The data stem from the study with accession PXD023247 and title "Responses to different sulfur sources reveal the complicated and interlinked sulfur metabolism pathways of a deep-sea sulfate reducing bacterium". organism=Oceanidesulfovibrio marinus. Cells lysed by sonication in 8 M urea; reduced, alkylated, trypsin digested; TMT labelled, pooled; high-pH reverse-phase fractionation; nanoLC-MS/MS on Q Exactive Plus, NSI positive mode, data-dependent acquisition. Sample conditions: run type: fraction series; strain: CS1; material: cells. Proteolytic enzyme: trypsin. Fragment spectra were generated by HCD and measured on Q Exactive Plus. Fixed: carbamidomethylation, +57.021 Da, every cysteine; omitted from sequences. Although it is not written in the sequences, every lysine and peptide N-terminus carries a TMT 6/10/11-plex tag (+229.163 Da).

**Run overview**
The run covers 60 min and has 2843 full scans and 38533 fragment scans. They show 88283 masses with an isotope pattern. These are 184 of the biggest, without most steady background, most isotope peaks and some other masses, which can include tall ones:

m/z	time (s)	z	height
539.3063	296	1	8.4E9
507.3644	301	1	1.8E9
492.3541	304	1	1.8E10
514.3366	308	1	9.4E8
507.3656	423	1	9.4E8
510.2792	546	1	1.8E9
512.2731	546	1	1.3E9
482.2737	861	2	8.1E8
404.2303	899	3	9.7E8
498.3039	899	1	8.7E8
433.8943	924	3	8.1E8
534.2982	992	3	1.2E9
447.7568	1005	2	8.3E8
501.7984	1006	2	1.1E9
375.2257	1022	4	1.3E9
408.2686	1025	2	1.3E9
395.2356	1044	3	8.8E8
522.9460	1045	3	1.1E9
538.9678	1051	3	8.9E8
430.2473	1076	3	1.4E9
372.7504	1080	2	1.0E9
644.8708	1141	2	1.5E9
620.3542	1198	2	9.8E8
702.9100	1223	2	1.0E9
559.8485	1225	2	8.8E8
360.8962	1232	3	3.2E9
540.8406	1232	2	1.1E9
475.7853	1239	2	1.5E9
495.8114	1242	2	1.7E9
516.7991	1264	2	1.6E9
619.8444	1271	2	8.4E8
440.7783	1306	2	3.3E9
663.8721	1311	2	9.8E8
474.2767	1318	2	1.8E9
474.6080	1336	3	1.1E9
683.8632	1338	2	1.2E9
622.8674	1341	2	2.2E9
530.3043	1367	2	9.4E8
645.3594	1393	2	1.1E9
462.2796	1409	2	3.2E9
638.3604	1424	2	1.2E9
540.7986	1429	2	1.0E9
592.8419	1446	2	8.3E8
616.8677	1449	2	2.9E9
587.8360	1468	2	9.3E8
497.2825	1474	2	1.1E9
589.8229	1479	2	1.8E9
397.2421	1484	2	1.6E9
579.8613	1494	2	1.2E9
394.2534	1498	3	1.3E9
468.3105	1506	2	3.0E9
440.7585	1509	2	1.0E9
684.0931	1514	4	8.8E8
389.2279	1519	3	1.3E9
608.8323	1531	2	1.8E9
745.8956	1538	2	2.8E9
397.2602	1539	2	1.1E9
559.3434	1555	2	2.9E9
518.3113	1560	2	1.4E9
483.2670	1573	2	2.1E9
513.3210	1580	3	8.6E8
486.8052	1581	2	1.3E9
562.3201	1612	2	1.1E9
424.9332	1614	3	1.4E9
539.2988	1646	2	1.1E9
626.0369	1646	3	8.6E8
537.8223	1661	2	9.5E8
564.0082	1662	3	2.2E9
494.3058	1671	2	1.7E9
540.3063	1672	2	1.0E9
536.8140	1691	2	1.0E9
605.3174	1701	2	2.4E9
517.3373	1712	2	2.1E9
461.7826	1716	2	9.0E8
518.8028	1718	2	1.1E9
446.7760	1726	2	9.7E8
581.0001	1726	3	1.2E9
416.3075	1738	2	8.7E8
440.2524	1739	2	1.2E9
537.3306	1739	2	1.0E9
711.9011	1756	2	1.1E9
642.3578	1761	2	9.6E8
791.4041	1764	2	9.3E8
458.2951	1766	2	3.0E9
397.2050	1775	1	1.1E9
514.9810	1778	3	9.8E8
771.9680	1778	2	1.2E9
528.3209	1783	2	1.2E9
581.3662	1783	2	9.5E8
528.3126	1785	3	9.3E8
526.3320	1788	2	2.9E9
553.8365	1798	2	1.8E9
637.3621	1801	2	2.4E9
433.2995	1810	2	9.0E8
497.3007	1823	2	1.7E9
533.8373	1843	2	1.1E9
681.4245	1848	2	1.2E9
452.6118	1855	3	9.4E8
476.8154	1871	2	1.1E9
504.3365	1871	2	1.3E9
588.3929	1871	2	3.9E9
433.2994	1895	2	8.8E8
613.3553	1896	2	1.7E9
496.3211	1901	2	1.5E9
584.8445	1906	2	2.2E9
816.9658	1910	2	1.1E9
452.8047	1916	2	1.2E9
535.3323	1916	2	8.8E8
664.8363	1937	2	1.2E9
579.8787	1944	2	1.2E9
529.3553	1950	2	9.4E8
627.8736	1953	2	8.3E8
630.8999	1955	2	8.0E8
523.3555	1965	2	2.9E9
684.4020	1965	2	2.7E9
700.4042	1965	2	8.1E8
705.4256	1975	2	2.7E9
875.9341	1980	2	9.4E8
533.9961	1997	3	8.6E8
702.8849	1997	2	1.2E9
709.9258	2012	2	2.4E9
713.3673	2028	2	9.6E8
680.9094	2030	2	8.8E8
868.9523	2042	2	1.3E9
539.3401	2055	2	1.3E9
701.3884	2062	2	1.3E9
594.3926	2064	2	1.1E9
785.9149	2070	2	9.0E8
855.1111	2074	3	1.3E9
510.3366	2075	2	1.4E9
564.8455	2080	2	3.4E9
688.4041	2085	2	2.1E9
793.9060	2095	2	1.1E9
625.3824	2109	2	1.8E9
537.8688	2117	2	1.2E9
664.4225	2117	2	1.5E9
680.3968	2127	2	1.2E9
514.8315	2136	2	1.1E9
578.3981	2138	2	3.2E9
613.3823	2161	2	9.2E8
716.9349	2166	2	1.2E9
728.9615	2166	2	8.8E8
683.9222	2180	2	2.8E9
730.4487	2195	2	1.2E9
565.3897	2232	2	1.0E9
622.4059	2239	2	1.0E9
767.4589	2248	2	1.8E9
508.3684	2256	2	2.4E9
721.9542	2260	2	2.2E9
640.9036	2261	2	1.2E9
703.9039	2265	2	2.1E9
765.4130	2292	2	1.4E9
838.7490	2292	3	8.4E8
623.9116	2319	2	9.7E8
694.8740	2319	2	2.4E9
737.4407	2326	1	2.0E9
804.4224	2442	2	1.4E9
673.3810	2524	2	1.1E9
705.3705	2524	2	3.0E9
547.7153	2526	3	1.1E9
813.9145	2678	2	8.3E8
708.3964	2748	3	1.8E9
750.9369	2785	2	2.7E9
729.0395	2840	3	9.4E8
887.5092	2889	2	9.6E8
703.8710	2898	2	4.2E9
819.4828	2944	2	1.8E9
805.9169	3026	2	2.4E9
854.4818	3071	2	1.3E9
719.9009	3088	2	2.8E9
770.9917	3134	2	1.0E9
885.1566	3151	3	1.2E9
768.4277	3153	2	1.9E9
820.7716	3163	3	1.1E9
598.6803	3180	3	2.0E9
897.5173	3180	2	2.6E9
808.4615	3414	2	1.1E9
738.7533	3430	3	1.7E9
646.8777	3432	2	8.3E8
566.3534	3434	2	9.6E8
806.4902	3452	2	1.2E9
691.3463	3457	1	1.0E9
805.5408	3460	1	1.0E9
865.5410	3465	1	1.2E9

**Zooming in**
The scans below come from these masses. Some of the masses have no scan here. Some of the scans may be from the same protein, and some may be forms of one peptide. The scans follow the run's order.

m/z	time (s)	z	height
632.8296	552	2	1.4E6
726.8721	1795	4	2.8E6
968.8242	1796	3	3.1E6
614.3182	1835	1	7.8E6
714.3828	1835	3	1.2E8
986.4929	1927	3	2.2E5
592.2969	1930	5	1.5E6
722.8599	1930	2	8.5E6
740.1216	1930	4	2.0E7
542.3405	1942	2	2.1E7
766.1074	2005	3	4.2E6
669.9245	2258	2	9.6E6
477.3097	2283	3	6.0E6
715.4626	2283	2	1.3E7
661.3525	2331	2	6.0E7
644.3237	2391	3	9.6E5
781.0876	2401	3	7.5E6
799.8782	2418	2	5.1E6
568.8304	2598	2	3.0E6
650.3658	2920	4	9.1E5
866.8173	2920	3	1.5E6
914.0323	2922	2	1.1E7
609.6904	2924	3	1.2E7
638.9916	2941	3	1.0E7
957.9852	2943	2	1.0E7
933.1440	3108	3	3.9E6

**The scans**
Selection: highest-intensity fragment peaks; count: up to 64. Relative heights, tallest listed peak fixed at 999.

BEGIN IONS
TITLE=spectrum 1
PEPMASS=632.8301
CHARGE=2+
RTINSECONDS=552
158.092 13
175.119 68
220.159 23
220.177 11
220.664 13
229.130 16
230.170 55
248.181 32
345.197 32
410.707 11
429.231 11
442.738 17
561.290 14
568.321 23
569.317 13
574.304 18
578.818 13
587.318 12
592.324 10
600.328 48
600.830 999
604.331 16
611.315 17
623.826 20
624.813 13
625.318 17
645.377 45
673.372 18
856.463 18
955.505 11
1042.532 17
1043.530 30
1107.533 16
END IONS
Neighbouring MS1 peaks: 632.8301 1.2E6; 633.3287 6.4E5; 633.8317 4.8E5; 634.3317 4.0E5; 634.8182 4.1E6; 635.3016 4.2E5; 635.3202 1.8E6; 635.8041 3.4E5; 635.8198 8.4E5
Likeliest peptide: DTQVM[Oxidation]AGAAR
Probability correct: 90%
Source protein: Alcohol dehydrogenase (DQK91_20045, A0A6P1ZBU1)
Peak identities:
mz,ion
158.092,y1-NH3
175.119,y1
229.130,y2-NH3
230.170,whole tag
345.197,b1
574.304,b3
600.830,p-CH4SO 2+
623.826,p-H2O 2+
645.377,a4
673.372,b4
856.463,y9-CH4SO
955.505,b8-CH4SO

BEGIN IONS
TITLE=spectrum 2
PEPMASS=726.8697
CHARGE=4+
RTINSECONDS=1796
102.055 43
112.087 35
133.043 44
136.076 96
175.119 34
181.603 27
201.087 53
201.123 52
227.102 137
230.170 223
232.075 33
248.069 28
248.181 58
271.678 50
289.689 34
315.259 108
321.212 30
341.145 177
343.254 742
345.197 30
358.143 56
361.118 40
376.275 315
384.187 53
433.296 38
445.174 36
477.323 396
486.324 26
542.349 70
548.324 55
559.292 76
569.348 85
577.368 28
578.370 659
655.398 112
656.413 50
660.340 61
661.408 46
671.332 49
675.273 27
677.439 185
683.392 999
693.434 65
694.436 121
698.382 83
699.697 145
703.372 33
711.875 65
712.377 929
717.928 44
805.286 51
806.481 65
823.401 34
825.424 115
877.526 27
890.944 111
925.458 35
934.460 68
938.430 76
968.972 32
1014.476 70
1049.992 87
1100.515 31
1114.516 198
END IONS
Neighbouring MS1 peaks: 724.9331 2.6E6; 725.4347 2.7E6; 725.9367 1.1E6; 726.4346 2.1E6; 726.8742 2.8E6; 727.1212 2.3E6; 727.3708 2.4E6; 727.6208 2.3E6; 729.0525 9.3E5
Likeliest peptide: DVDTYDQKPEMSCAEVTTK
Probability correct: 99%
Source protein: 2,3-bisphosphoglycerate-independent phosphoglycerate mutase (gpmI, A0ABX6NBA1)
Peak identities:
mz,ion
102.055,immonium E
133.043,immonium C(cam)
136.076,immonium Y
201.087,internal-AE
201.123,internal-VT
227.102,internal-PE
230.170,whole tag
232.075,internal-CA
248.069,internal-SC
289.689,y3 2+
345.197,b1
358.143,internal-PEM
361.118,internal-CAE
376.275,y1
445.174,internal-PEMS
477.323,y2
486.324,internal-QK
559.292,b3
578.370,y3
660.340,b4
677.439,y4
703.372,b8-H2O 2+
712.377,b8 2+
806.481,y5
823.401,b5
825.424,b10 2+
877.526,y6
890.944,b11 2+
925.458,b12-H2O 2+
934.460,b12 2+
938.430,b6
1014.476,b13 2+
1049.992,b14 2+
1114.516,b15 2+

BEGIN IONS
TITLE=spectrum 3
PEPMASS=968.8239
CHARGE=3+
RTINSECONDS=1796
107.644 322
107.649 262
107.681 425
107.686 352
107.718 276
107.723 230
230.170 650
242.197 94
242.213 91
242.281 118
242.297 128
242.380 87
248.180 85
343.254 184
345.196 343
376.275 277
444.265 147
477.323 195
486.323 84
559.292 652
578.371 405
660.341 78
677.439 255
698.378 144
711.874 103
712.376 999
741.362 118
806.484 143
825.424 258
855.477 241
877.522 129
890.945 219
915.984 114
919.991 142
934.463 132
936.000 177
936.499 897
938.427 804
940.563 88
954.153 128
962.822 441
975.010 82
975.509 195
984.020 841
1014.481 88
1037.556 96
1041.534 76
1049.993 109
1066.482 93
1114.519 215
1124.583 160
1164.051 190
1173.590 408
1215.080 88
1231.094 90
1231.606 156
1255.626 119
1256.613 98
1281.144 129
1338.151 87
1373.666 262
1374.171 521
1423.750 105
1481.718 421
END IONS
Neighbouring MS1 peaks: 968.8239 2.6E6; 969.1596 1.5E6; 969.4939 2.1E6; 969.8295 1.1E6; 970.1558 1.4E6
Same neutral mass as scan 2, in a different charge state and at about the same time. The peaks in common include scan 2's b14 2+, b15 2+, y1, y2, y3, y4, y5 and y6.
Likeliest peptide: DVDTYDQKPEMSCAEVTTK
Probability correct: 99%
Source protein: 2,3-bisphosphoglycerate-independent phosphoglycerate mutase (gpmI, A0ABX6NBA1)
Peak identities:
mz,ion
230.170,whole tag
345.196,b1
376.275,y1
444.265,b2
477.323,y2
486.323,internal-QK
559.292,b3
578.371,y3
660.341,b4
677.439,y4
712.376,b8 2+
741.362,y11 2+
806.484,y5
825.424,b10 2+
877.522,y6
890.945,b11 2+
919.991,y12 2+
934.463,b12 2+
938.427,b6
962.822,p-H2O 3+
975.010,y13-H2O 2+
975.509,y13-NH3 2+
984.020,y13 2+
1014.481,b13 2+
1037.556,y7
1041.534,y14 2+
1049.993,b14 2+
1066.482,b7
1114.519,b15 2+
1124.583,y8
1164.051,b16 2+
1173.590,y16 2+
1231.094,y17 2+
1231.606,y17 2+ iso1
1255.626,y9
1423.750,b8
1481.718,y11

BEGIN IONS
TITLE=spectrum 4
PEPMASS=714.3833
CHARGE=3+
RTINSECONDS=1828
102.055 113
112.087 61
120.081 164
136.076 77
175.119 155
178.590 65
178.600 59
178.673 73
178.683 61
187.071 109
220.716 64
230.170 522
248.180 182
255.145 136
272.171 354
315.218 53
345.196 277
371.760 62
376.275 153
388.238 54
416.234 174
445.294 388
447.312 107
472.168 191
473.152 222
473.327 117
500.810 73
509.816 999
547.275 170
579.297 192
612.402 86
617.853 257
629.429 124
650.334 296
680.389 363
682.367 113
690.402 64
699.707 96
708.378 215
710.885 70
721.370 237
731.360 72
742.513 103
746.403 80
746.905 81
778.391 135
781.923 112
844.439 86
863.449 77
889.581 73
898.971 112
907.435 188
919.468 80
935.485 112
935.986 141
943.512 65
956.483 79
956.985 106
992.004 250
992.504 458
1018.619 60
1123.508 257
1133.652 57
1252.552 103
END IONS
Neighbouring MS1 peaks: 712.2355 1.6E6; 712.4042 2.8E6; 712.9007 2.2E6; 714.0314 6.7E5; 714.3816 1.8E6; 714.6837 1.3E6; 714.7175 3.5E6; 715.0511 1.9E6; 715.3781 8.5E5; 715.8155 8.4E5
Likeliest peptide: DAYAAGETDEFIKPR
Probability correct: 99%
Source protein: 2,3-bisphosphoglycerate-independent phosphoglycerate mutase (gpmI, A0ABX6NBA1)
Peak identities:
mz,ion
102.055,immonium E
112.087,immonium R-NH3
120.081,immonium F
136.076,immonium Y
175.119,y1
187.071,internal-GE
230.170,whole tag
255.145,y2-NH3
272.171,y2
315.218,y3 2+
345.196,b1
371.760,y4 2+
388.238,a2
416.234,b2
445.294,y5 2+
500.810,y6-H2O 2+
509.816,y6 2+
579.297,b3
612.402,y3-NH3
617.853,y8 2+
629.429,y3
650.334,b4
682.367,y9 2+
708.378,p-H2O 3+
710.885,y10 2+
721.370,b5
742.513,y4
746.403,y11 2+
746.905,y11 2+ iso1
778.391,b6
781.923,y12 2+
863.449,y13 2+
889.581,y5
898.971,y14 2+
907.435,b7
935.485,b13 2+
935.986,b13 2+ iso1
1018.619,y6
1123.508,b9
1133.652,y7
1252.552,b10

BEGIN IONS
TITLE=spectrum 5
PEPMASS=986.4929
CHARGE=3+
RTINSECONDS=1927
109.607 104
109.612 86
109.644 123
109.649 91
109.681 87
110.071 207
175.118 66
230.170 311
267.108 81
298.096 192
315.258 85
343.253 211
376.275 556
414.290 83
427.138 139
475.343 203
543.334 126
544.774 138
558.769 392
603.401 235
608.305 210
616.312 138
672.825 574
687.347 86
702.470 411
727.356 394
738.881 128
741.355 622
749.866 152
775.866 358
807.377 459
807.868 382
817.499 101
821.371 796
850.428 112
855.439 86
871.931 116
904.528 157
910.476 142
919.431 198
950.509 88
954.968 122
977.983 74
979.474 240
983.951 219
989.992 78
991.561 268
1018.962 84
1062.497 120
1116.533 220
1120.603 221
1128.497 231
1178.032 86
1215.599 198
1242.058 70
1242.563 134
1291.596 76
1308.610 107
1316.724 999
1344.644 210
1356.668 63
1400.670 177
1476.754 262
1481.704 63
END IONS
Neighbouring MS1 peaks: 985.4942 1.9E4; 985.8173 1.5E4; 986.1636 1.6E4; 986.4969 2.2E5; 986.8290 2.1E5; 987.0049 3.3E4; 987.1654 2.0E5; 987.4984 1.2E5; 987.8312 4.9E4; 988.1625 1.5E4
Likeliest peptide: IAEFCEHVEHCPVESSDVQVK
Probability correct: 99%
Source protein: Universal stress protein (DQK91_10400, A0A6P1ZH92)
Peak identities:
mz,ion
110.071,immonium H
230.170,whole tag
267.108,internal-EH
298.096,internal-HC
315.258,a1
343.253,b1
376.275,y1
414.290,b2
427.138,internal-CEH
475.343,y2
543.334,b3
558.769,b7 2+
603.401,y3
608.305,b8 2+
672.825,b9 2+
702.470,y4
738.881,y11 2+
741.355,b10 2+
817.499,y5
821.371,b11 2+
850.428,b5
871.931,y13 2+
904.528,y6
919.431,b13 2+
979.474,b6
983.951,b14 2+
989.992,y15 2+
991.561,y7
1116.533,b7
1120.603,y8
1128.497,b17 2+
1178.032,b18 2+
1215.599,b8
1242.058,b19 2+
1242.563,b19 2+ iso1
1291.596,b20 2+
1316.724,y10
1344.644,b9
1476.754,y11
1481.704,b10

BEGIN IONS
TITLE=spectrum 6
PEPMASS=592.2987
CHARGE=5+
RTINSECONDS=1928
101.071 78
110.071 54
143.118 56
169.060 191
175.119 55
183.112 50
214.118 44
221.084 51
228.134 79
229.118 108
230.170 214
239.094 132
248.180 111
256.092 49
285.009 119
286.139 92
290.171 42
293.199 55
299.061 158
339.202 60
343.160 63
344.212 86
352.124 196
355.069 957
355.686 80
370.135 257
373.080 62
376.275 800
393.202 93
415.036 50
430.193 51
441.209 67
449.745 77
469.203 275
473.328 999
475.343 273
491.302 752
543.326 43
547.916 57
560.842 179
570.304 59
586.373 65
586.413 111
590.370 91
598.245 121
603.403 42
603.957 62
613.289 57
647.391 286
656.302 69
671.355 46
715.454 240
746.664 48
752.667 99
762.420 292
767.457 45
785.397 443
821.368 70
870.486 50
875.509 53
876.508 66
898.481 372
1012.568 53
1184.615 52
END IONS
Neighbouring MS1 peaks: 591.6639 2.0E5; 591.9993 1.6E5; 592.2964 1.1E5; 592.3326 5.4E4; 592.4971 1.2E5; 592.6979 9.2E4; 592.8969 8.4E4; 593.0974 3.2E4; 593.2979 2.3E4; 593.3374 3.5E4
The same neutral mass as scan 5, at another charge and at about the same time. Recurring here: that scan's b11 2+, y1, y2 and y3.
Likeliest peptide: IAEFCEHVEHCPVESSDVQVK
Probability correct: 90%
Source protein: Universal stress protein (DQK91_10400, A0A6P1ZH92)
Peak identities:
mz,ion
101.071,immonium Q
110.071,immonium H
230.170,whole tag
376.275,y1
475.343,y2
547.916,b11 3+
586.373,y3-NH3
603.403,y3
613.289,b13 3+
656.302,b14 3+
752.667,b17 3+
821.368,b11 2+
Probable second peptide in the scan: NPETGGIIDGVDK, charge 3, m/z 591.67; its peaks: y2 491.302, b3 570.304, y3 590.370, y4 647.391, b4 671.355, y5 762.420, b6 785.397, b7 898.481

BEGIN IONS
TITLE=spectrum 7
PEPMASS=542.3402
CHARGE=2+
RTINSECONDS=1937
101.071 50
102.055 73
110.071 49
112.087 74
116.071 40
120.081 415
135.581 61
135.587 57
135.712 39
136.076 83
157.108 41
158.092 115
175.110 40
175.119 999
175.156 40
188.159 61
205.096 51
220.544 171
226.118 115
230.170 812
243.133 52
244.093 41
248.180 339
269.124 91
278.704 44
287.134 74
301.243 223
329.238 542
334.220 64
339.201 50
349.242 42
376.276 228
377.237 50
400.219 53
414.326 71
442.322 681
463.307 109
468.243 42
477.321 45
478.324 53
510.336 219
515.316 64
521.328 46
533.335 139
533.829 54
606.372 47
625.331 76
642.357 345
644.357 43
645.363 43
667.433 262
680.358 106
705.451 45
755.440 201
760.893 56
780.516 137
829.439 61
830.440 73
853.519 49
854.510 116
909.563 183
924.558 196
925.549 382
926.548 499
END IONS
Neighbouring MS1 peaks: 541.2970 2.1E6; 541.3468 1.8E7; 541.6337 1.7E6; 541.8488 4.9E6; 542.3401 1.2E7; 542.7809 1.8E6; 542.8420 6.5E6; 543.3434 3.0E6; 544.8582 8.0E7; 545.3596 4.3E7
Likeliest peptide: VIPQLER
Probability correct: 98%
Source protein: Diguanylate phosphodiesterase (DQK91_12630, A0A6P1ZHB6)
Peak identities:
mz,ion
101.071,immonium Q
102.055,immonium E
112.087,immonium R-NH3
157.108,y1-H2O
158.092,y1-NH3
175.119,y1
226.118,internal-PQ
230.170,whole tag
243.133,internal-LE
287.134,y2-NH3
301.243,a1
329.238,b1
339.201,internal-IPQ
400.219,y3-NH3
414.326,a2
442.322,b2
468.243,internal-PQLE
533.335,p-H2O 2+
533.829,p-NH3 2+
625.331,y5-NH3
642.357,y5
667.433,b4
755.440,y6
780.516,b5
909.563,b6

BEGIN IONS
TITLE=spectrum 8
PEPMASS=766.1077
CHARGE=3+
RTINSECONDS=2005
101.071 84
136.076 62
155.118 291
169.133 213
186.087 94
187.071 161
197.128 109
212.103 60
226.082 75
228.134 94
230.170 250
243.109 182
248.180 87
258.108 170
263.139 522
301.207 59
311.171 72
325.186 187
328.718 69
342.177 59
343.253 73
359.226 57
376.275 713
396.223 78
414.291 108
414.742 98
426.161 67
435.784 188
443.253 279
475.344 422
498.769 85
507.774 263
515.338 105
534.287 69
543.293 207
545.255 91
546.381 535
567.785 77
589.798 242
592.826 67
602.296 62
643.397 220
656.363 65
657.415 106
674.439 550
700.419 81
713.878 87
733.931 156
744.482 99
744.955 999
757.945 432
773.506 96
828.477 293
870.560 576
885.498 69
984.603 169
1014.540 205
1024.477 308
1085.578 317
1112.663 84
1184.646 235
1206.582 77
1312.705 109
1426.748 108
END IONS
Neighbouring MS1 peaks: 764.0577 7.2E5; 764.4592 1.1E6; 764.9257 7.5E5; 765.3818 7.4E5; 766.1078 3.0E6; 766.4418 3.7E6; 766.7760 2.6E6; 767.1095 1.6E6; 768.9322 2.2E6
Likeliest peptide: ALTQGQGEAVQNPVQAVK
Probability correct: 99%
Source protein: 2,3-bisphosphoglycerate-independent phosphoglycerate mutase (gpmI, A0ABX6NBA1)
Peak identities:
mz,ion
101.071,immonium Q
169.133,internal-PV-CO
186.087,internal-QG
187.071,internal-GE
197.128,internal-PV
212.103,internal-NP
228.134,internal-VQ
230.170,whole tag
243.109,internal-QN
258.108,internal-GEA
301.207,b1
311.171,internal-NPV
325.186,internal-PVQ
342.177,internal-VQN
376.275,y1
396.223,internal-PVQA
414.291,b2
435.784,y6 2+
475.344,y2
515.338,b3
546.381,y3
643.397,b4
657.415,y4-NH3
674.439,y4
700.419,b5
773.506,y5
828.477,b6
870.560,y6
885.498,b7
984.603,y7
1014.540,b8
1085.578,b9
1112.663,y8
1184.646,b10
1312.705,b11
1426.748,b12

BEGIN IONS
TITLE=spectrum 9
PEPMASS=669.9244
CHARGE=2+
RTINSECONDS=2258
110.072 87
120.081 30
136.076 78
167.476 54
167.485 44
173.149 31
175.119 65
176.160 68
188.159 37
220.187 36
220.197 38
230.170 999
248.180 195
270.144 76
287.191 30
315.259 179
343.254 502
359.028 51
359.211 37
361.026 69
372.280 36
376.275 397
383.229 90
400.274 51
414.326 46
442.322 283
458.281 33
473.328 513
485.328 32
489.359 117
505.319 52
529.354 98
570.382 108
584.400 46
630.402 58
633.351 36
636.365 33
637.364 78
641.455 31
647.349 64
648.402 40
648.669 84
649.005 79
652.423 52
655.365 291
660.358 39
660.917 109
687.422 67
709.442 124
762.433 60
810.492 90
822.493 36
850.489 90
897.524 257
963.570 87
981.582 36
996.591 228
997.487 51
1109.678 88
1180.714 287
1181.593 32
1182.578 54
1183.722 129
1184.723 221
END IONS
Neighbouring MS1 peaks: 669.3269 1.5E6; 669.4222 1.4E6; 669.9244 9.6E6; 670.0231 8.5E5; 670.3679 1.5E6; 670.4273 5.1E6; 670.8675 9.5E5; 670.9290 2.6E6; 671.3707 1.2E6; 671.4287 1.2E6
Likeliest peptide: LVSTGYLK
Probability correct: 99%
Source protein: DNA polymerase III subunit alpha (dnaE, A0A6M4XA19)
Peak identities:
mz,ion
136.076,immonium Y
230.170,whole tag
315.259,a1
343.254,b1
376.275,y1
414.326,a2
442.322,b2
489.359,y2
529.354,b3
630.402,b4
652.423,y3
660.917,p-H2O 2+
687.422,b5
709.442,y4
810.492,y5
822.493,a6
850.489,b6
897.524,y6
963.570,b7
996.591,y7

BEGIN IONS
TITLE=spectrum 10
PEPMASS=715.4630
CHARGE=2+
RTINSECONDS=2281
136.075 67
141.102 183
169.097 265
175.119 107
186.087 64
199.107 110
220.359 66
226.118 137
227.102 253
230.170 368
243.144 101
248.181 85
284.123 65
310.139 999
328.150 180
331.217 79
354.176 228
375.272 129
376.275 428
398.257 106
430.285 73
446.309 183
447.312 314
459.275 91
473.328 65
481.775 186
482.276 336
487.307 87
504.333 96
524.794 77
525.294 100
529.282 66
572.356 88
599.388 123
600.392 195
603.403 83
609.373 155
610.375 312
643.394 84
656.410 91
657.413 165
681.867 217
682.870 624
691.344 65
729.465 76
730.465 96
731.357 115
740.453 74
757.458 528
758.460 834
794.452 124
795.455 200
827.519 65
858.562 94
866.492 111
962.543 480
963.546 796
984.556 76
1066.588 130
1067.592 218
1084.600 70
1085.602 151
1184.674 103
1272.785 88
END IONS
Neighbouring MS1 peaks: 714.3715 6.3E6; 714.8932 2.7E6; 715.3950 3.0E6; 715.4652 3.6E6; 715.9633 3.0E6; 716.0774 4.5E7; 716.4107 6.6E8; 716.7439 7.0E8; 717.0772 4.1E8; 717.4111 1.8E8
Likeliest peptide: TQIAALVQK
Probability correct: 90%
Source protein: Diguanylate phosphodiesterase (DQK91_12630, A0A6P1ZHB6)
Peak identities:
mz,ion
230.170,whole tag
331.217,b1
376.275,y1
459.275,b2
487.307,y2-NH3
504.333,y2
572.356,b3
603.403,y3
643.394,b4
827.519,b6
858.562,y6
Probable second peptide in the scan: SIGIGTPETVPAGQYAK, charge 3, m/z 716.41; its peaks: b2 430.285, y2 447.312, b4 600.392, y3 610.375, b5 657.413, b6 758.460, y5 795.455, y6 866.492, y7 963.546, b8 984.556, b9 1085.602, b10 1184.674

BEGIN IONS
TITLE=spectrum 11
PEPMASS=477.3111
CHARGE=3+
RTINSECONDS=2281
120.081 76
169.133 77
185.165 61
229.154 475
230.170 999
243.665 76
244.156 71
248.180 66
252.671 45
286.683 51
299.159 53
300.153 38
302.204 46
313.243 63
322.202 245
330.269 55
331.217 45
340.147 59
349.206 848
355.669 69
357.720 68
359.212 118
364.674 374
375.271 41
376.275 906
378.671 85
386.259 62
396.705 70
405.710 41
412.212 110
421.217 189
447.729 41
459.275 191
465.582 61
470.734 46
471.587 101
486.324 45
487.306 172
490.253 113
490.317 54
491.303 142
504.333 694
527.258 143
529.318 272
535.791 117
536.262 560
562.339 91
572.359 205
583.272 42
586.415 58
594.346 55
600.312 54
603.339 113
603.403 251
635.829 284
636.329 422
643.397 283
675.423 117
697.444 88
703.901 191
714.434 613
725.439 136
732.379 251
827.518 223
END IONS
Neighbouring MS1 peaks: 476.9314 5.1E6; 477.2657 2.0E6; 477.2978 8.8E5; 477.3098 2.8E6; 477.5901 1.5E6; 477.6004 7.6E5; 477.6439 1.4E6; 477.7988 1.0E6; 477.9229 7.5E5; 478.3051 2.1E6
Same neutral mass as scan 10, at another charge and at about the same time. Shared peaks include scan 10's b1, b2, b3, b4, b6, y1, y2 and y3.
Likeliest peptide: TQIAALVQK
Probability correct: 99%
Source protein: Diguanylate phosphodiesterase (DQK91_12630, A0A6P1ZHB6)
Peak identities:
mz,ion
230.170,whole tag
244.156,y2-NH3 2+
252.671,y2 2+
302.204,y3 2+
331.217,b1
376.275,y1
459.275,b2
486.324,y7 2+
487.306,y2-NH3
504.333,y2
572.359,b3
603.403,y3
643.397,b4
714.434,b5
827.518,b6

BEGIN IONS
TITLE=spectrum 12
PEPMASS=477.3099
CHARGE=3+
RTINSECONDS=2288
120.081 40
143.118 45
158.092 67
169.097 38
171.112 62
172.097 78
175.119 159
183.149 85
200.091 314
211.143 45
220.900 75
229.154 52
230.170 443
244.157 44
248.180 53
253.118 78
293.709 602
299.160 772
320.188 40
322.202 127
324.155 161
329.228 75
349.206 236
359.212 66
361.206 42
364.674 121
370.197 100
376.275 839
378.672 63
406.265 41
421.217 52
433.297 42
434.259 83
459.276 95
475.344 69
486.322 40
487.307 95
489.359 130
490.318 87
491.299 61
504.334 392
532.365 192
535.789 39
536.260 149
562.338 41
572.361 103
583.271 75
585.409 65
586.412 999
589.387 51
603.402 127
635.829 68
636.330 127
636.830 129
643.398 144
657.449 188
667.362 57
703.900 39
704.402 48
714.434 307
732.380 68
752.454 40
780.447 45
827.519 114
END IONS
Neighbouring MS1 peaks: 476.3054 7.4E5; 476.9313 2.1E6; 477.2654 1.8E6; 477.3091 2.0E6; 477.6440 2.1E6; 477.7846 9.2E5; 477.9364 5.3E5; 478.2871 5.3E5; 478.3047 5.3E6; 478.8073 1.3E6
Same neutral mass as scan 10, in a different charge state and at about the same time. Shared peaks include scan 10's b2, b3, b4, b6, y1, y2 and y3.
Likeliest peptide: TQIAALVQK
Probability correct: 99%
Source protein: Diguanylate phosphodiesterase (DQK91_12630, A0A6P1ZHB6)
Peak identities:
mz,ion
230.170,whole tag
244.157,y2-NH3 2+
376.275,y1
459.276,b2
486.322,y7 2+
487.307,y2-NH3
504.334,y2
572.361,b3
603.402,y3
643.398,b4
714.434,b5
827.519,b6

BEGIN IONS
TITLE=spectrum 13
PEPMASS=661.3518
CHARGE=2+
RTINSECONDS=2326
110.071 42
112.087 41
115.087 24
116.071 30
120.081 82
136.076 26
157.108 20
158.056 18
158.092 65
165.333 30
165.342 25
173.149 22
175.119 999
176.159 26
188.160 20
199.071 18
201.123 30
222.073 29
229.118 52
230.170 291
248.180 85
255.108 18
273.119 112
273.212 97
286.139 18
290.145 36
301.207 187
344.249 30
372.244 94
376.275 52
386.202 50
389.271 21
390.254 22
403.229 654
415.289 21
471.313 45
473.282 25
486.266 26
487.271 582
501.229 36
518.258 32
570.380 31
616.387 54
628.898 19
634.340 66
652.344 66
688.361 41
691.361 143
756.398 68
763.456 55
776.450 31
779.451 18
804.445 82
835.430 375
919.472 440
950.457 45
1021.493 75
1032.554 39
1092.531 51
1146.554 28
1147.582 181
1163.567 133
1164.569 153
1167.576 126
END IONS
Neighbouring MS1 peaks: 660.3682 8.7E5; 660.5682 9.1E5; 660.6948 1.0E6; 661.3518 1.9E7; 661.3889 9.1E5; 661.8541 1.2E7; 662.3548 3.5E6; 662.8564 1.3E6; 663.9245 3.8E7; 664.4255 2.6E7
Likeliest peptide: AADFGLDLDR
Probability correct: 99%
Source protein: Methylated-DNA--protein-cysteine methyltransferase (DQK91_04580, A0A6P1ZLX9)
Peak identities:
mz,ion
112.087,immonium R-NH3
120.081,immonium F
157.108,y1-H2O
158.092,y1-NH3
175.119,y1
201.123,internal-LD-CO
229.118,internal-LD
230.170,whole tag
273.119,y2-NH3
273.212,a1
286.139,internal-GLD
290.145,y2
301.207,b1
344.249,a2
372.244,b2
386.202,y3-NH3
403.229,y3
487.271,b3
501.229,y4-NH3
518.258,y4
634.340,b4
652.344,p-H2O 2+
688.361,y6
691.361,b5
776.450,a6
804.445,b6
835.430,y7
919.472,b7
950.457,y8
1021.493,y9
1032.554,b8
1147.582,b9

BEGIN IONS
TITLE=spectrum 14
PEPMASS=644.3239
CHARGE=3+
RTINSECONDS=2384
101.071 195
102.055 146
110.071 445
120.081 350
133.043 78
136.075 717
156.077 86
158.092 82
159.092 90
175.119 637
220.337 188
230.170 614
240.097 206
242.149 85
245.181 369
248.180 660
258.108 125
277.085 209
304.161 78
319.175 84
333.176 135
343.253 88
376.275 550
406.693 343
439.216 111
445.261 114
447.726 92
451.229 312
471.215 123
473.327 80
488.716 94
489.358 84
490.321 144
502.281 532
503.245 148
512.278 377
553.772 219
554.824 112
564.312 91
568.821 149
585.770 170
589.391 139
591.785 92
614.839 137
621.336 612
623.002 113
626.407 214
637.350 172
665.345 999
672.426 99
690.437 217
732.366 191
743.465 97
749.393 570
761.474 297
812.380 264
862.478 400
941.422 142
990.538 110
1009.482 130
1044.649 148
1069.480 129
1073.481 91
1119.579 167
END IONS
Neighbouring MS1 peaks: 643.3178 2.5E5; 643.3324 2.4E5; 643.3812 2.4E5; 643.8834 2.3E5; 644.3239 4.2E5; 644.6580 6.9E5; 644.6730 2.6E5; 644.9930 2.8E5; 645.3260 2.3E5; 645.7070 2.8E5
Likeliest peptide: SGAGYM[Oxidation]EQLQGIFER
Probability correct: 99%
Source protein: 2,3-bisphosphoglycerate-independent phosphoglycerate mutase (gpmI, A0ABX6NBA1)
Peak identities:
mz,ion
101.071,immonium Q
102.055,immonium E
120.081,immonium F
136.075,immonium Y
158.092,y1-NH3
175.119,y1
230.170,whole tag
240.097,internal-EQ-H2O
242.149,internal-QL
258.108,internal-EQ
277.085,internal-M[Oxidation]E
304.161,y2
445.261,b3
451.229,y3
502.281,b4
564.312,y4
621.336,y5
637.350,a5
665.345,b5
732.366,y6-NH3
749.393,y6
812.380,b6
862.478,y7
941.422,b7
990.538,y8
1069.480,b8
1119.579,y9

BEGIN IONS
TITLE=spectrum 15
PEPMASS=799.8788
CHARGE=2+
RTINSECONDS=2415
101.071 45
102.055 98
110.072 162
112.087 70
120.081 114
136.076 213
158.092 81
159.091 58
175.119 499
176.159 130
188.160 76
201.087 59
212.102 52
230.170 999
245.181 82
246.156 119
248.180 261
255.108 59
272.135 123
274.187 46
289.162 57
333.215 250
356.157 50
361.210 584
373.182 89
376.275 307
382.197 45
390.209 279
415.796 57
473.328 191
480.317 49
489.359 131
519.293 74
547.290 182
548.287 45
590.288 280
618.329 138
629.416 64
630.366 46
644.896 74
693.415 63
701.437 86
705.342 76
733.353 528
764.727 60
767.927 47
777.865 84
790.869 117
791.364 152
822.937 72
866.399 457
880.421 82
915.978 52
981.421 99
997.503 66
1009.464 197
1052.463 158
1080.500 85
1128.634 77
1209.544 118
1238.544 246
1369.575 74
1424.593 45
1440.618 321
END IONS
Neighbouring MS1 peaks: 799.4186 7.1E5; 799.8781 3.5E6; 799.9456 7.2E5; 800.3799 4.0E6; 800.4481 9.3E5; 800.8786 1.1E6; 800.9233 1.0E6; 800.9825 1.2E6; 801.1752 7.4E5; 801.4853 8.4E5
Likeliest peptide: MWADFEAETNR
Probability correct: 99%
Source protein: (Fe-S)-binding protein (E8L03_01010, A0ABX6NBX8)
Peak identities:
mz,ion
102.055,immonium E
112.087,immonium R-NH3
120.081,immonium F
158.092,y1-NH3
159.091,immonium W
175.119,y1
201.087,internal-EA
230.170,whole tag
272.135,y2-NH3
289.162,y2
333.215,a1
361.210,b1
373.182,y3-NH3
390.209,y3
519.293,a2
547.290,b2
590.288,y5
618.329,b3
733.353,b4
790.869,p-H2O 2+
791.364,p-NH3 2+
866.399,y7
880.421,b5
981.421,y8
1009.464,b6
1052.463,y9
1080.500,b7
1209.544,b8
1238.544,y10

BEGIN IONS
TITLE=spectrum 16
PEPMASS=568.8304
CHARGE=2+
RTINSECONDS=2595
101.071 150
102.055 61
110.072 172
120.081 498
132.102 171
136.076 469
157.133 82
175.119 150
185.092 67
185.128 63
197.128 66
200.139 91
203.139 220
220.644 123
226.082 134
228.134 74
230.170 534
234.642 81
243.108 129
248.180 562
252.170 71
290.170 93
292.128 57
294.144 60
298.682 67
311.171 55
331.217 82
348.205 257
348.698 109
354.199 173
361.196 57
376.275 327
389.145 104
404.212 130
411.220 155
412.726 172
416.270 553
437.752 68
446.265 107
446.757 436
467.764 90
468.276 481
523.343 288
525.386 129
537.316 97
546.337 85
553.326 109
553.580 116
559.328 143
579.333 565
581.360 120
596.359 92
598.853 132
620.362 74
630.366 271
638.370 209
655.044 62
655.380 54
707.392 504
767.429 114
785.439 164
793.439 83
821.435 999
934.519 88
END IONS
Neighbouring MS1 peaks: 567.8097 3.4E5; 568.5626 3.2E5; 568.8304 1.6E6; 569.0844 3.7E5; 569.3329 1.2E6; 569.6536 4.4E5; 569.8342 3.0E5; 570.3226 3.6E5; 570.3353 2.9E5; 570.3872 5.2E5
Likeliest peptide: SVYQNLAL
Probability correct: 99%
Source protein: Phosphate starvation-inducible protein PhoH (DQK91_19915, A0A6P1ZCR4)
Peak identities:
mz,ion
101.071,immonium Q
132.102,y1
136.076,immonium Y
185.128,y2-H2O
203.139,y2
230.170,whole tag
416.270,b2
579.333,b3
707.392,b4
793.439,a5
821.435,b5
934.519,b6

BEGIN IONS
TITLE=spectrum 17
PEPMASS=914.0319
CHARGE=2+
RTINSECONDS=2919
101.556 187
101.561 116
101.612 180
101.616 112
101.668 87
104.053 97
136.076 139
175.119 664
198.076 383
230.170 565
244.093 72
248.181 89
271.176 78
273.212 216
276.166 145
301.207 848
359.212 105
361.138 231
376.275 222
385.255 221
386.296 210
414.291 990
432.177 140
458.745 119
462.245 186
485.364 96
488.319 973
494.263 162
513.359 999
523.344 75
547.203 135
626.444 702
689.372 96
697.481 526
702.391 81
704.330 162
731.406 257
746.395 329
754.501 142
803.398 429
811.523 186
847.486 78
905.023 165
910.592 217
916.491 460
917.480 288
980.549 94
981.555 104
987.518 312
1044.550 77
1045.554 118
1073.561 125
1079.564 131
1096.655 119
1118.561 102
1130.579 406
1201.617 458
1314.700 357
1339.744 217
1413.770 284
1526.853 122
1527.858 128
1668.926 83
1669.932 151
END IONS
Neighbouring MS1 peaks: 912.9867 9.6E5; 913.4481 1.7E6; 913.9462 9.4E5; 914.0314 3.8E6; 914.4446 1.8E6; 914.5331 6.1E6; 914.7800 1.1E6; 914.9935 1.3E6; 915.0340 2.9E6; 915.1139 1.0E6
Likeliest peptide: AIVLAGGVGEGADSLLR
Probability correct: 99%
Source protein: Selenide, water dikinase (selD, A0A6P1ZGE6)
Peak identities:
mz,ion
175.119,y1
230.170,whole tag
244.093,internal-GEG
271.176,y2-NH3
273.212,a1
301.207,b1
386.296,a2
414.291,b2
485.364,a3
488.319,y4
513.359,b3
626.444,b4
697.481,b5
731.406,y7
754.501,b6
811.523,b7
905.023,p-H2O 2+
910.592,b8
1073.561,y11
1096.655,b10
1130.579,y12
1201.617,y13
1314.700,y14
1339.744,b13
1413.770,y15
1526.853,y16
1527.858,y16 iso1

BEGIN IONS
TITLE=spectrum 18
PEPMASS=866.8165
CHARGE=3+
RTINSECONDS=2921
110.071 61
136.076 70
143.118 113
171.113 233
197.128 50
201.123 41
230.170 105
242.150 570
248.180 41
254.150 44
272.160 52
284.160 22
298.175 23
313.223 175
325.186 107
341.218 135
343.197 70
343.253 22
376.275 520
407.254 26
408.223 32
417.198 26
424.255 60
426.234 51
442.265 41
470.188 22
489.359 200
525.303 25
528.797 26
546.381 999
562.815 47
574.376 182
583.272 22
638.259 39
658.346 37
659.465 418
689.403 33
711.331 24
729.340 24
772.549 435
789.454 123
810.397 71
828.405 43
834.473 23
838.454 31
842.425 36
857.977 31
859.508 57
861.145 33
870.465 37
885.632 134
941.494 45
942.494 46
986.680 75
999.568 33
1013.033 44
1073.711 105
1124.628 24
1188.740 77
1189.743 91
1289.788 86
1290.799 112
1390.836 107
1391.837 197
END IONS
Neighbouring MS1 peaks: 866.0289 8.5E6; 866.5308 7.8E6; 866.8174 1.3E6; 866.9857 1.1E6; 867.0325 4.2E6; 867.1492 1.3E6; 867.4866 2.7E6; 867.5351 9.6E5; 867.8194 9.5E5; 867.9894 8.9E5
Likeliest peptide: ATANLIADGYALAHQGIDPTK
Probability correct: 90%
Source protein: Diguanylate phosphodiesterase (DQK91_12630, A0A6P1ZHB6)
Peak identities:
mz,ion
110.071,immonium H
136.076,immonium Y
230.170,whole tag
376.275,y1
562.815,y8 2+
574.376,y3
689.403,y4
859.508,y6
861.145,p-NH3 3+
870.465,b15 2+
941.494,y16-NH3 2+
999.568,b8
1013.033,b18 2+
1124.628,y8

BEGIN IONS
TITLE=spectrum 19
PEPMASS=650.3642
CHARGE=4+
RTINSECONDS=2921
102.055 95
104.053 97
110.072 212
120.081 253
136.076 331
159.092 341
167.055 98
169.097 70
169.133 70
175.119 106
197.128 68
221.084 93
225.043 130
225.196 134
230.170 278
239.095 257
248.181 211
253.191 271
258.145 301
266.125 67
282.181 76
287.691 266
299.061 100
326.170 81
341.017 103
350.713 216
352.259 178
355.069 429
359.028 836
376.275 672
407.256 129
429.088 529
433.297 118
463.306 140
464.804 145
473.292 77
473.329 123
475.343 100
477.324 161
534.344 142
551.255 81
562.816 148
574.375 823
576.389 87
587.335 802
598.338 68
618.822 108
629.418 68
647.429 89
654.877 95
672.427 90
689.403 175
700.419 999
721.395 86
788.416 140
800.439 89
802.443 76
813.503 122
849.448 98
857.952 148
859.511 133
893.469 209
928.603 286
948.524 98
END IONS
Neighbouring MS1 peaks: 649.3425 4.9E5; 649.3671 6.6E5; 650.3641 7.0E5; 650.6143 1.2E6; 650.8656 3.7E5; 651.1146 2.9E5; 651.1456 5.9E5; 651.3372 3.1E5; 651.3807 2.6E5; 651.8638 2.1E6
Same neutral mass as scan 18, at another charge and at about the same time. The peaks in common include scan 18's y1, y3, y4, y6 and y8 2+.
Likeliest peptide: ATANLIADGYALAHQGIDPTK
Probability correct: 99%
Source protein: Diguanylate phosphodiesterase (DQK91_12630, A0A6P1ZHB6)
Peak identities:
mz,ion
110.072,immonium H
136.076,immonium Y
230.170,whole tag
266.125,internal-HQ
287.691,y3 2+
326.170,internal-IDP
376.275,y1
473.292,b3
477.324,y2
562.816,y8 2+
574.375,y3
587.335,b4
598.338,y9 2+
654.877,y10 2+
672.427,a5
689.403,y4
700.419,b5
800.439,y13 2+
813.503,b6
857.952,y14 2+
859.511,y6
893.469,y15 2+

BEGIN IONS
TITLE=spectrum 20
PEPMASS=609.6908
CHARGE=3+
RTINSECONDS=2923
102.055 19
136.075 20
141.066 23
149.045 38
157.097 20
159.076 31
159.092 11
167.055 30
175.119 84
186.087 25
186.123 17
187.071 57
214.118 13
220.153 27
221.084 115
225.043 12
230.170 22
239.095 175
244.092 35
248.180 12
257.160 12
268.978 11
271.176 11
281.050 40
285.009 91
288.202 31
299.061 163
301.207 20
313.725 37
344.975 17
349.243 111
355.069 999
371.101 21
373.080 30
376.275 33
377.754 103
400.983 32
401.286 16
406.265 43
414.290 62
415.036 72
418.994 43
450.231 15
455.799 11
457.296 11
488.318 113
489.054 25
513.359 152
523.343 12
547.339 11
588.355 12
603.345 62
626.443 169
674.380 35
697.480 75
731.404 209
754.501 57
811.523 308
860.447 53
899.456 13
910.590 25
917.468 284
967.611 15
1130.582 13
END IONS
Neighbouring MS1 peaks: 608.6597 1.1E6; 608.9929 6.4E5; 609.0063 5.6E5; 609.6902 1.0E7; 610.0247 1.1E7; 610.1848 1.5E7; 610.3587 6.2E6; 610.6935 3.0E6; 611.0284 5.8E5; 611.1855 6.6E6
The same neutral mass as scan 17, at another charge and at about the same time. Recurring here: that scan's b5, b6, b7, b8, y1, y4, y7 and y12.
Likeliest peptide: AIVLAGGVGEGADSLLR
Probability correct: 99%
Source protein: Selenide, water dikinase (selD, A0A6P1ZGE6)
Peak identities:
mz,ion
102.055,immonium E
157.097,internal-GV
159.076,internal-GE-CO
175.119,y1
186.087,internal-AGG
187.071,internal-GE
214.118,internal-GGV
230.170,whole tag
244.092,internal-GEG
271.176,y2-NH3
288.202,y2
301.207,b1
401.286,y3
414.290,b2
450.231,y9-H2O 2+
488.318,y4
513.359,b3
603.345,y5
626.443,b4
674.380,y6
697.480,b5
731.404,y7
754.501,b6
811.523,b7
860.447,y8
899.456,y9-H2O
910.590,b8
917.468,y9
967.611,b9
1130.582,y12

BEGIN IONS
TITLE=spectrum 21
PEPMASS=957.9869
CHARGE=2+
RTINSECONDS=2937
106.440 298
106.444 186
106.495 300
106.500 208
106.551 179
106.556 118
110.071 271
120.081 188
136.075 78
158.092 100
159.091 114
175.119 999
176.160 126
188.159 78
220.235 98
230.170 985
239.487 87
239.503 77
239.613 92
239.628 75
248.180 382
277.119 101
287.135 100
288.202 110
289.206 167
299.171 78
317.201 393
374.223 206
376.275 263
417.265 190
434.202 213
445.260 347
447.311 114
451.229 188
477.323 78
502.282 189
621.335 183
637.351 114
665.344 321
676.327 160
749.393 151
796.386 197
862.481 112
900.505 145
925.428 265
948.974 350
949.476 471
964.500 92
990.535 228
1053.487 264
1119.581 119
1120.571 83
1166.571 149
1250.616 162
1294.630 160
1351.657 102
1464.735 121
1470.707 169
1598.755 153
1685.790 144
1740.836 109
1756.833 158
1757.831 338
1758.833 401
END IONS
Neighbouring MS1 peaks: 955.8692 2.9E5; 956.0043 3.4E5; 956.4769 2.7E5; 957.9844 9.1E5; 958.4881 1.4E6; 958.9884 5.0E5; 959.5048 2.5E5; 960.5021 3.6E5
Compared with scan 14, this peptide measures about 15.99 Da lighter. The peaks in common include that scan's b5, y1, y3, y5, y6, y7, y8 and y9. Moved by the same mass: scan 14's b6 to 796.386, b7 to 925.428, b8 to 1053.487.
Likeliest peptide: SGAGYMEQLQGIFER
Probability correct: 99%
Source protein: 2,3-bisphosphoglycerate-independent phosphoglycerate mutase (gpmI, A0ABX6NBA1)
Peak identities:
mz,ion
120.081,immonium F
136.075,immonium Y
158.092,y1-NH3
175.119,y1
230.170,whole tag
277.119,internal-FE
287.135,y2-NH3
289.206,a1
299.171,internal-LQG
317.201,b1
374.223,b2
417.265,a3
434.202,y3-NH3
445.260,b3
451.229,y3
502.282,b4
621.335,y5
637.351,a5
665.344,b5
749.393,y6
796.386,b6
862.481,y7
925.428,b7
948.974,p-H2O 2+
949.476,p-NH3 2+
990.535,y8
1053.487,b8
1119.581,y9
1166.571,b9
1250.616,y10
1294.630,b10
1351.657,b11
1464.735,b12
1470.707,y12
1598.755,y14
1740.836,b14

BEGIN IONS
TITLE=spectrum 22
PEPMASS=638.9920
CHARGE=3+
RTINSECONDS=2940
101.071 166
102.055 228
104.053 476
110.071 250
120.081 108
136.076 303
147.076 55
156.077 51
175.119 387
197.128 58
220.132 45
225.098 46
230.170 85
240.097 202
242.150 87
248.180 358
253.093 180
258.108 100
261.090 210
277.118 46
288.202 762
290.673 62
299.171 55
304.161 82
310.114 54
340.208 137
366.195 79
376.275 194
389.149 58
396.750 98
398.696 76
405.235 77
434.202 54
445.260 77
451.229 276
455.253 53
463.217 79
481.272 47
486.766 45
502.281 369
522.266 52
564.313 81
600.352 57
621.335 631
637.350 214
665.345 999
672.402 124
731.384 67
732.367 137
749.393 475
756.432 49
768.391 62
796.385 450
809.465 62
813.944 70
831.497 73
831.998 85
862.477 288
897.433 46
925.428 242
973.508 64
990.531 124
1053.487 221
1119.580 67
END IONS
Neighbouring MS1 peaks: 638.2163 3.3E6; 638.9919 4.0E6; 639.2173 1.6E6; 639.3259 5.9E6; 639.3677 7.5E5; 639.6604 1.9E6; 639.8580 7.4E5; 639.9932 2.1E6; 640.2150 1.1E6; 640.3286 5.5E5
The same neutral mass as scan 21, in a different charge state and at about the same time. Shared peaks include that scan's b8, y1, y3, y5, y6, y7, y8 and y9.
Likeliest peptide: SGAGYMEQLQGIFER
Probability correct: 99%
Source protein: 2,3-bisphosphoglycerate-independent phosphoglycerate mutase (gpmI, A0ABX6NBA1)
Peak identities:
mz,ion
101.071,immonium Q
102.055,immonium E
104.053,immonium M
120.081,immonium F
136.076,immonium Y
175.119,y1
230.170,whole tag
240.097,internal-EQ-H2O
242.150,internal-QL
258.108,internal-EQ
261.090,internal-ME
277.118,internal-FE
299.171,internal-LQG
304.161,y2
366.195,y6-H2O 2+
389.149,internal-MEQ
434.202,y3-NH3
445.260,b3
451.229,y3
486.766,y8-H2O 2+
502.281,b4
564.313,y4
621.335,y5
637.350,a5
665.345,b5
731.384,y6-H2O
732.367,y6-NH3
749.393,y6
768.391,a6
796.385,b6
862.477,y7
897.433,a7
925.428,b7
973.508,y8-NH3
990.531,y8
1053.487,b8
1119.580,y9

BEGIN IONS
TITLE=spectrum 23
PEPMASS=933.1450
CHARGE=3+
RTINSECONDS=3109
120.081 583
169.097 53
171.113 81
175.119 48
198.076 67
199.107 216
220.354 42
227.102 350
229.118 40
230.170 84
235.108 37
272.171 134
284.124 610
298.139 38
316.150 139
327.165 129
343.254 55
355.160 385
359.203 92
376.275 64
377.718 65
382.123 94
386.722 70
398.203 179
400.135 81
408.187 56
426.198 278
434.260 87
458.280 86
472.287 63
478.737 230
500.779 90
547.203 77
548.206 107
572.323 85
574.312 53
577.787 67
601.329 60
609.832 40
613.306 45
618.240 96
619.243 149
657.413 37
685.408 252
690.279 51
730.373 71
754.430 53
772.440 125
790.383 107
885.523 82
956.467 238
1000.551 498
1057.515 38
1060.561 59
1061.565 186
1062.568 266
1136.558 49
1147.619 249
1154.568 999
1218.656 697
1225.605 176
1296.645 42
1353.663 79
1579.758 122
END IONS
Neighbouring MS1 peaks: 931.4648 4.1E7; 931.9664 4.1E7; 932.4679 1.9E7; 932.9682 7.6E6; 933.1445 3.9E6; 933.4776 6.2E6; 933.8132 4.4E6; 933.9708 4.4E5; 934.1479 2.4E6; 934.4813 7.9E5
Likeliest peptide: LN[Deamidated]NISLDFAPEGAAPTPEEELSPR
Probability correct: 95%
Source protein: Methylated-DNA--protein-cysteine methyltransferase (DQK91_04580, A0A6P1ZLX9)
Peak identities:
mz,ion
120.081,immonium F
169.097,internal-AP
171.113,internal-PT-CO
175.119,y1
199.107,internal-PT
227.102,internal-PE
229.118,internal-LD
230.170,whole tag
272.171,y2
284.124,internal-PEG
298.139,internal-APE
316.150,internal-SLD
343.254,b1
355.160,internal-APEG
359.203,y3
426.198,internal-PEGAA
458.280,b2
472.287,y4
478.737,y8 2+
572.323,b3
577.787,y10 2+
601.329,y5
613.306,y11 2+
657.413,a4
685.408,b4
730.373,y6
754.430,b5-H2O
772.440,b5
790.383,y15 2+
885.523,b6
956.467,y8
1000.551,b7
1057.515,y9
1136.558,y10-H2O
1147.619,b8
1154.568,y10
1218.656,b9
1225.605,y11
1296.645,y12
1353.663,y13
1579.758,y15

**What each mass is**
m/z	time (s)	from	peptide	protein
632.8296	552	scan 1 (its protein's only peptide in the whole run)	DTQVM[Oxidation]AGAAR	Alcohol dehydrogenase (A0A6P1ZBU1) (rests on one peptide)
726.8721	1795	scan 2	DVDTYDQKPEMSCAEVTTK	gpmI
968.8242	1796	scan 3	DVDTYDQKPEMSCAEVTTK	gpmI
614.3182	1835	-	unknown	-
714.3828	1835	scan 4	DAYAAGETDEFIKPR	gpmI
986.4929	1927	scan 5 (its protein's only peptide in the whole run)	IAEFCEHVEHCPVESSDVQVK	Universal stress protein (A0A6P1ZH92) (rests on one peptide)
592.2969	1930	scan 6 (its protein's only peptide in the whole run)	IAEFCEHVEHCPVESSDVQVK	Universal stress protein (A0A6P1ZH92) (rests on one peptide)
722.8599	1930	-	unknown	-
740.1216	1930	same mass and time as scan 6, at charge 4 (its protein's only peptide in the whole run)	IAEFCEHVEHCPVESSDVQVK	Universal stress protein (A0A6P1ZH92) (rests on one peptide)
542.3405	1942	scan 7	VIPQLER	Diguanylate phosphodiesterase (A0A6P1ZHB6)
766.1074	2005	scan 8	ALTQGQGEAVQNPVQAVK	gpmI
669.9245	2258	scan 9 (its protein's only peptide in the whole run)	LVSTGYLK	dnaE (rests on one peptide)
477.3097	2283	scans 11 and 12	TQIAALVQK	Diguanylate phosphodiesterase (A0A6P1ZHB6)
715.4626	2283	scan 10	TQIAALVQK	Diguanylate phosphodiesterase (A0A6P1ZHB6)
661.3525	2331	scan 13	AADFGLDLDR	Methylated-DNA--protein-cysteine methyltransferase (A0A6P1ZLX9)
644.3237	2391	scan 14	SGAGYM[Oxidation]EQLQGIFER	gpmI
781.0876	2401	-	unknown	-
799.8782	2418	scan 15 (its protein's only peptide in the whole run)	MWADFEAETNR	(Fe-S)-binding protein (A0ABX6NBX8) (rests on one peptide)
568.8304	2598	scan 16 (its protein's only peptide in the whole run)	SVYQNLAL	Phosphate starvation-inducible protein PhoH (A0A6P1ZCR4) (rests on one peptide)
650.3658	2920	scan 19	ATANLIADGYALAHQGIDPTK	Diguanylate phosphodiesterase (A0A6P1ZHB6)
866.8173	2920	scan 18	ATANLIADGYALAHQGIDPTK	Diguanylate phosphodiesterase (A0A6P1ZHB6)
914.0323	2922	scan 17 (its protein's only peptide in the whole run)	AIVLAGGVGEGADSLLR	selD (rests on one peptide)
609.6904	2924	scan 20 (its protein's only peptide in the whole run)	AIVLAGGVGEGADSLLR	selD (rests on one peptide)
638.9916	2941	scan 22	SGAGYMEQLQGIFER	gpmI
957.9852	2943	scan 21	SGAGYMEQLQGIFER	gpmI
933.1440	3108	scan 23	LN[Deamidated]NISLDFAPEGAAPTPEEELSPR	Methylated-DNA--protein-cysteine methyltransferase (A0A6P1ZLX9)

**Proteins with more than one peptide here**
- Scans 2, 3, 4, 8, 14, 21 and 22: 4 peptides of 2,3-bisphosphoglycerate-independent phosphoglycerate mutase (gpmI, A0ABX6NBA1). These scans cover residues 161-175, 206-238 and 369-387 of its 522 residues.
- Scans 7, 10, 11, 12, 18 and 19: 3 peptides of Diguanylate phosphodiesterase (DQK91_12630, A0A6P1ZHB6). These scans cover residues 37-57, 81-87 and 136-144 of its 399 residues.
- Scans 13 and 23: 2 peptides of Methylated-DNA--protein-cysteine methyltransferase (DQK91_04580, A0A6P1ZLX9). These scans cover residues 15-38 and 54-63 of its 165 residues.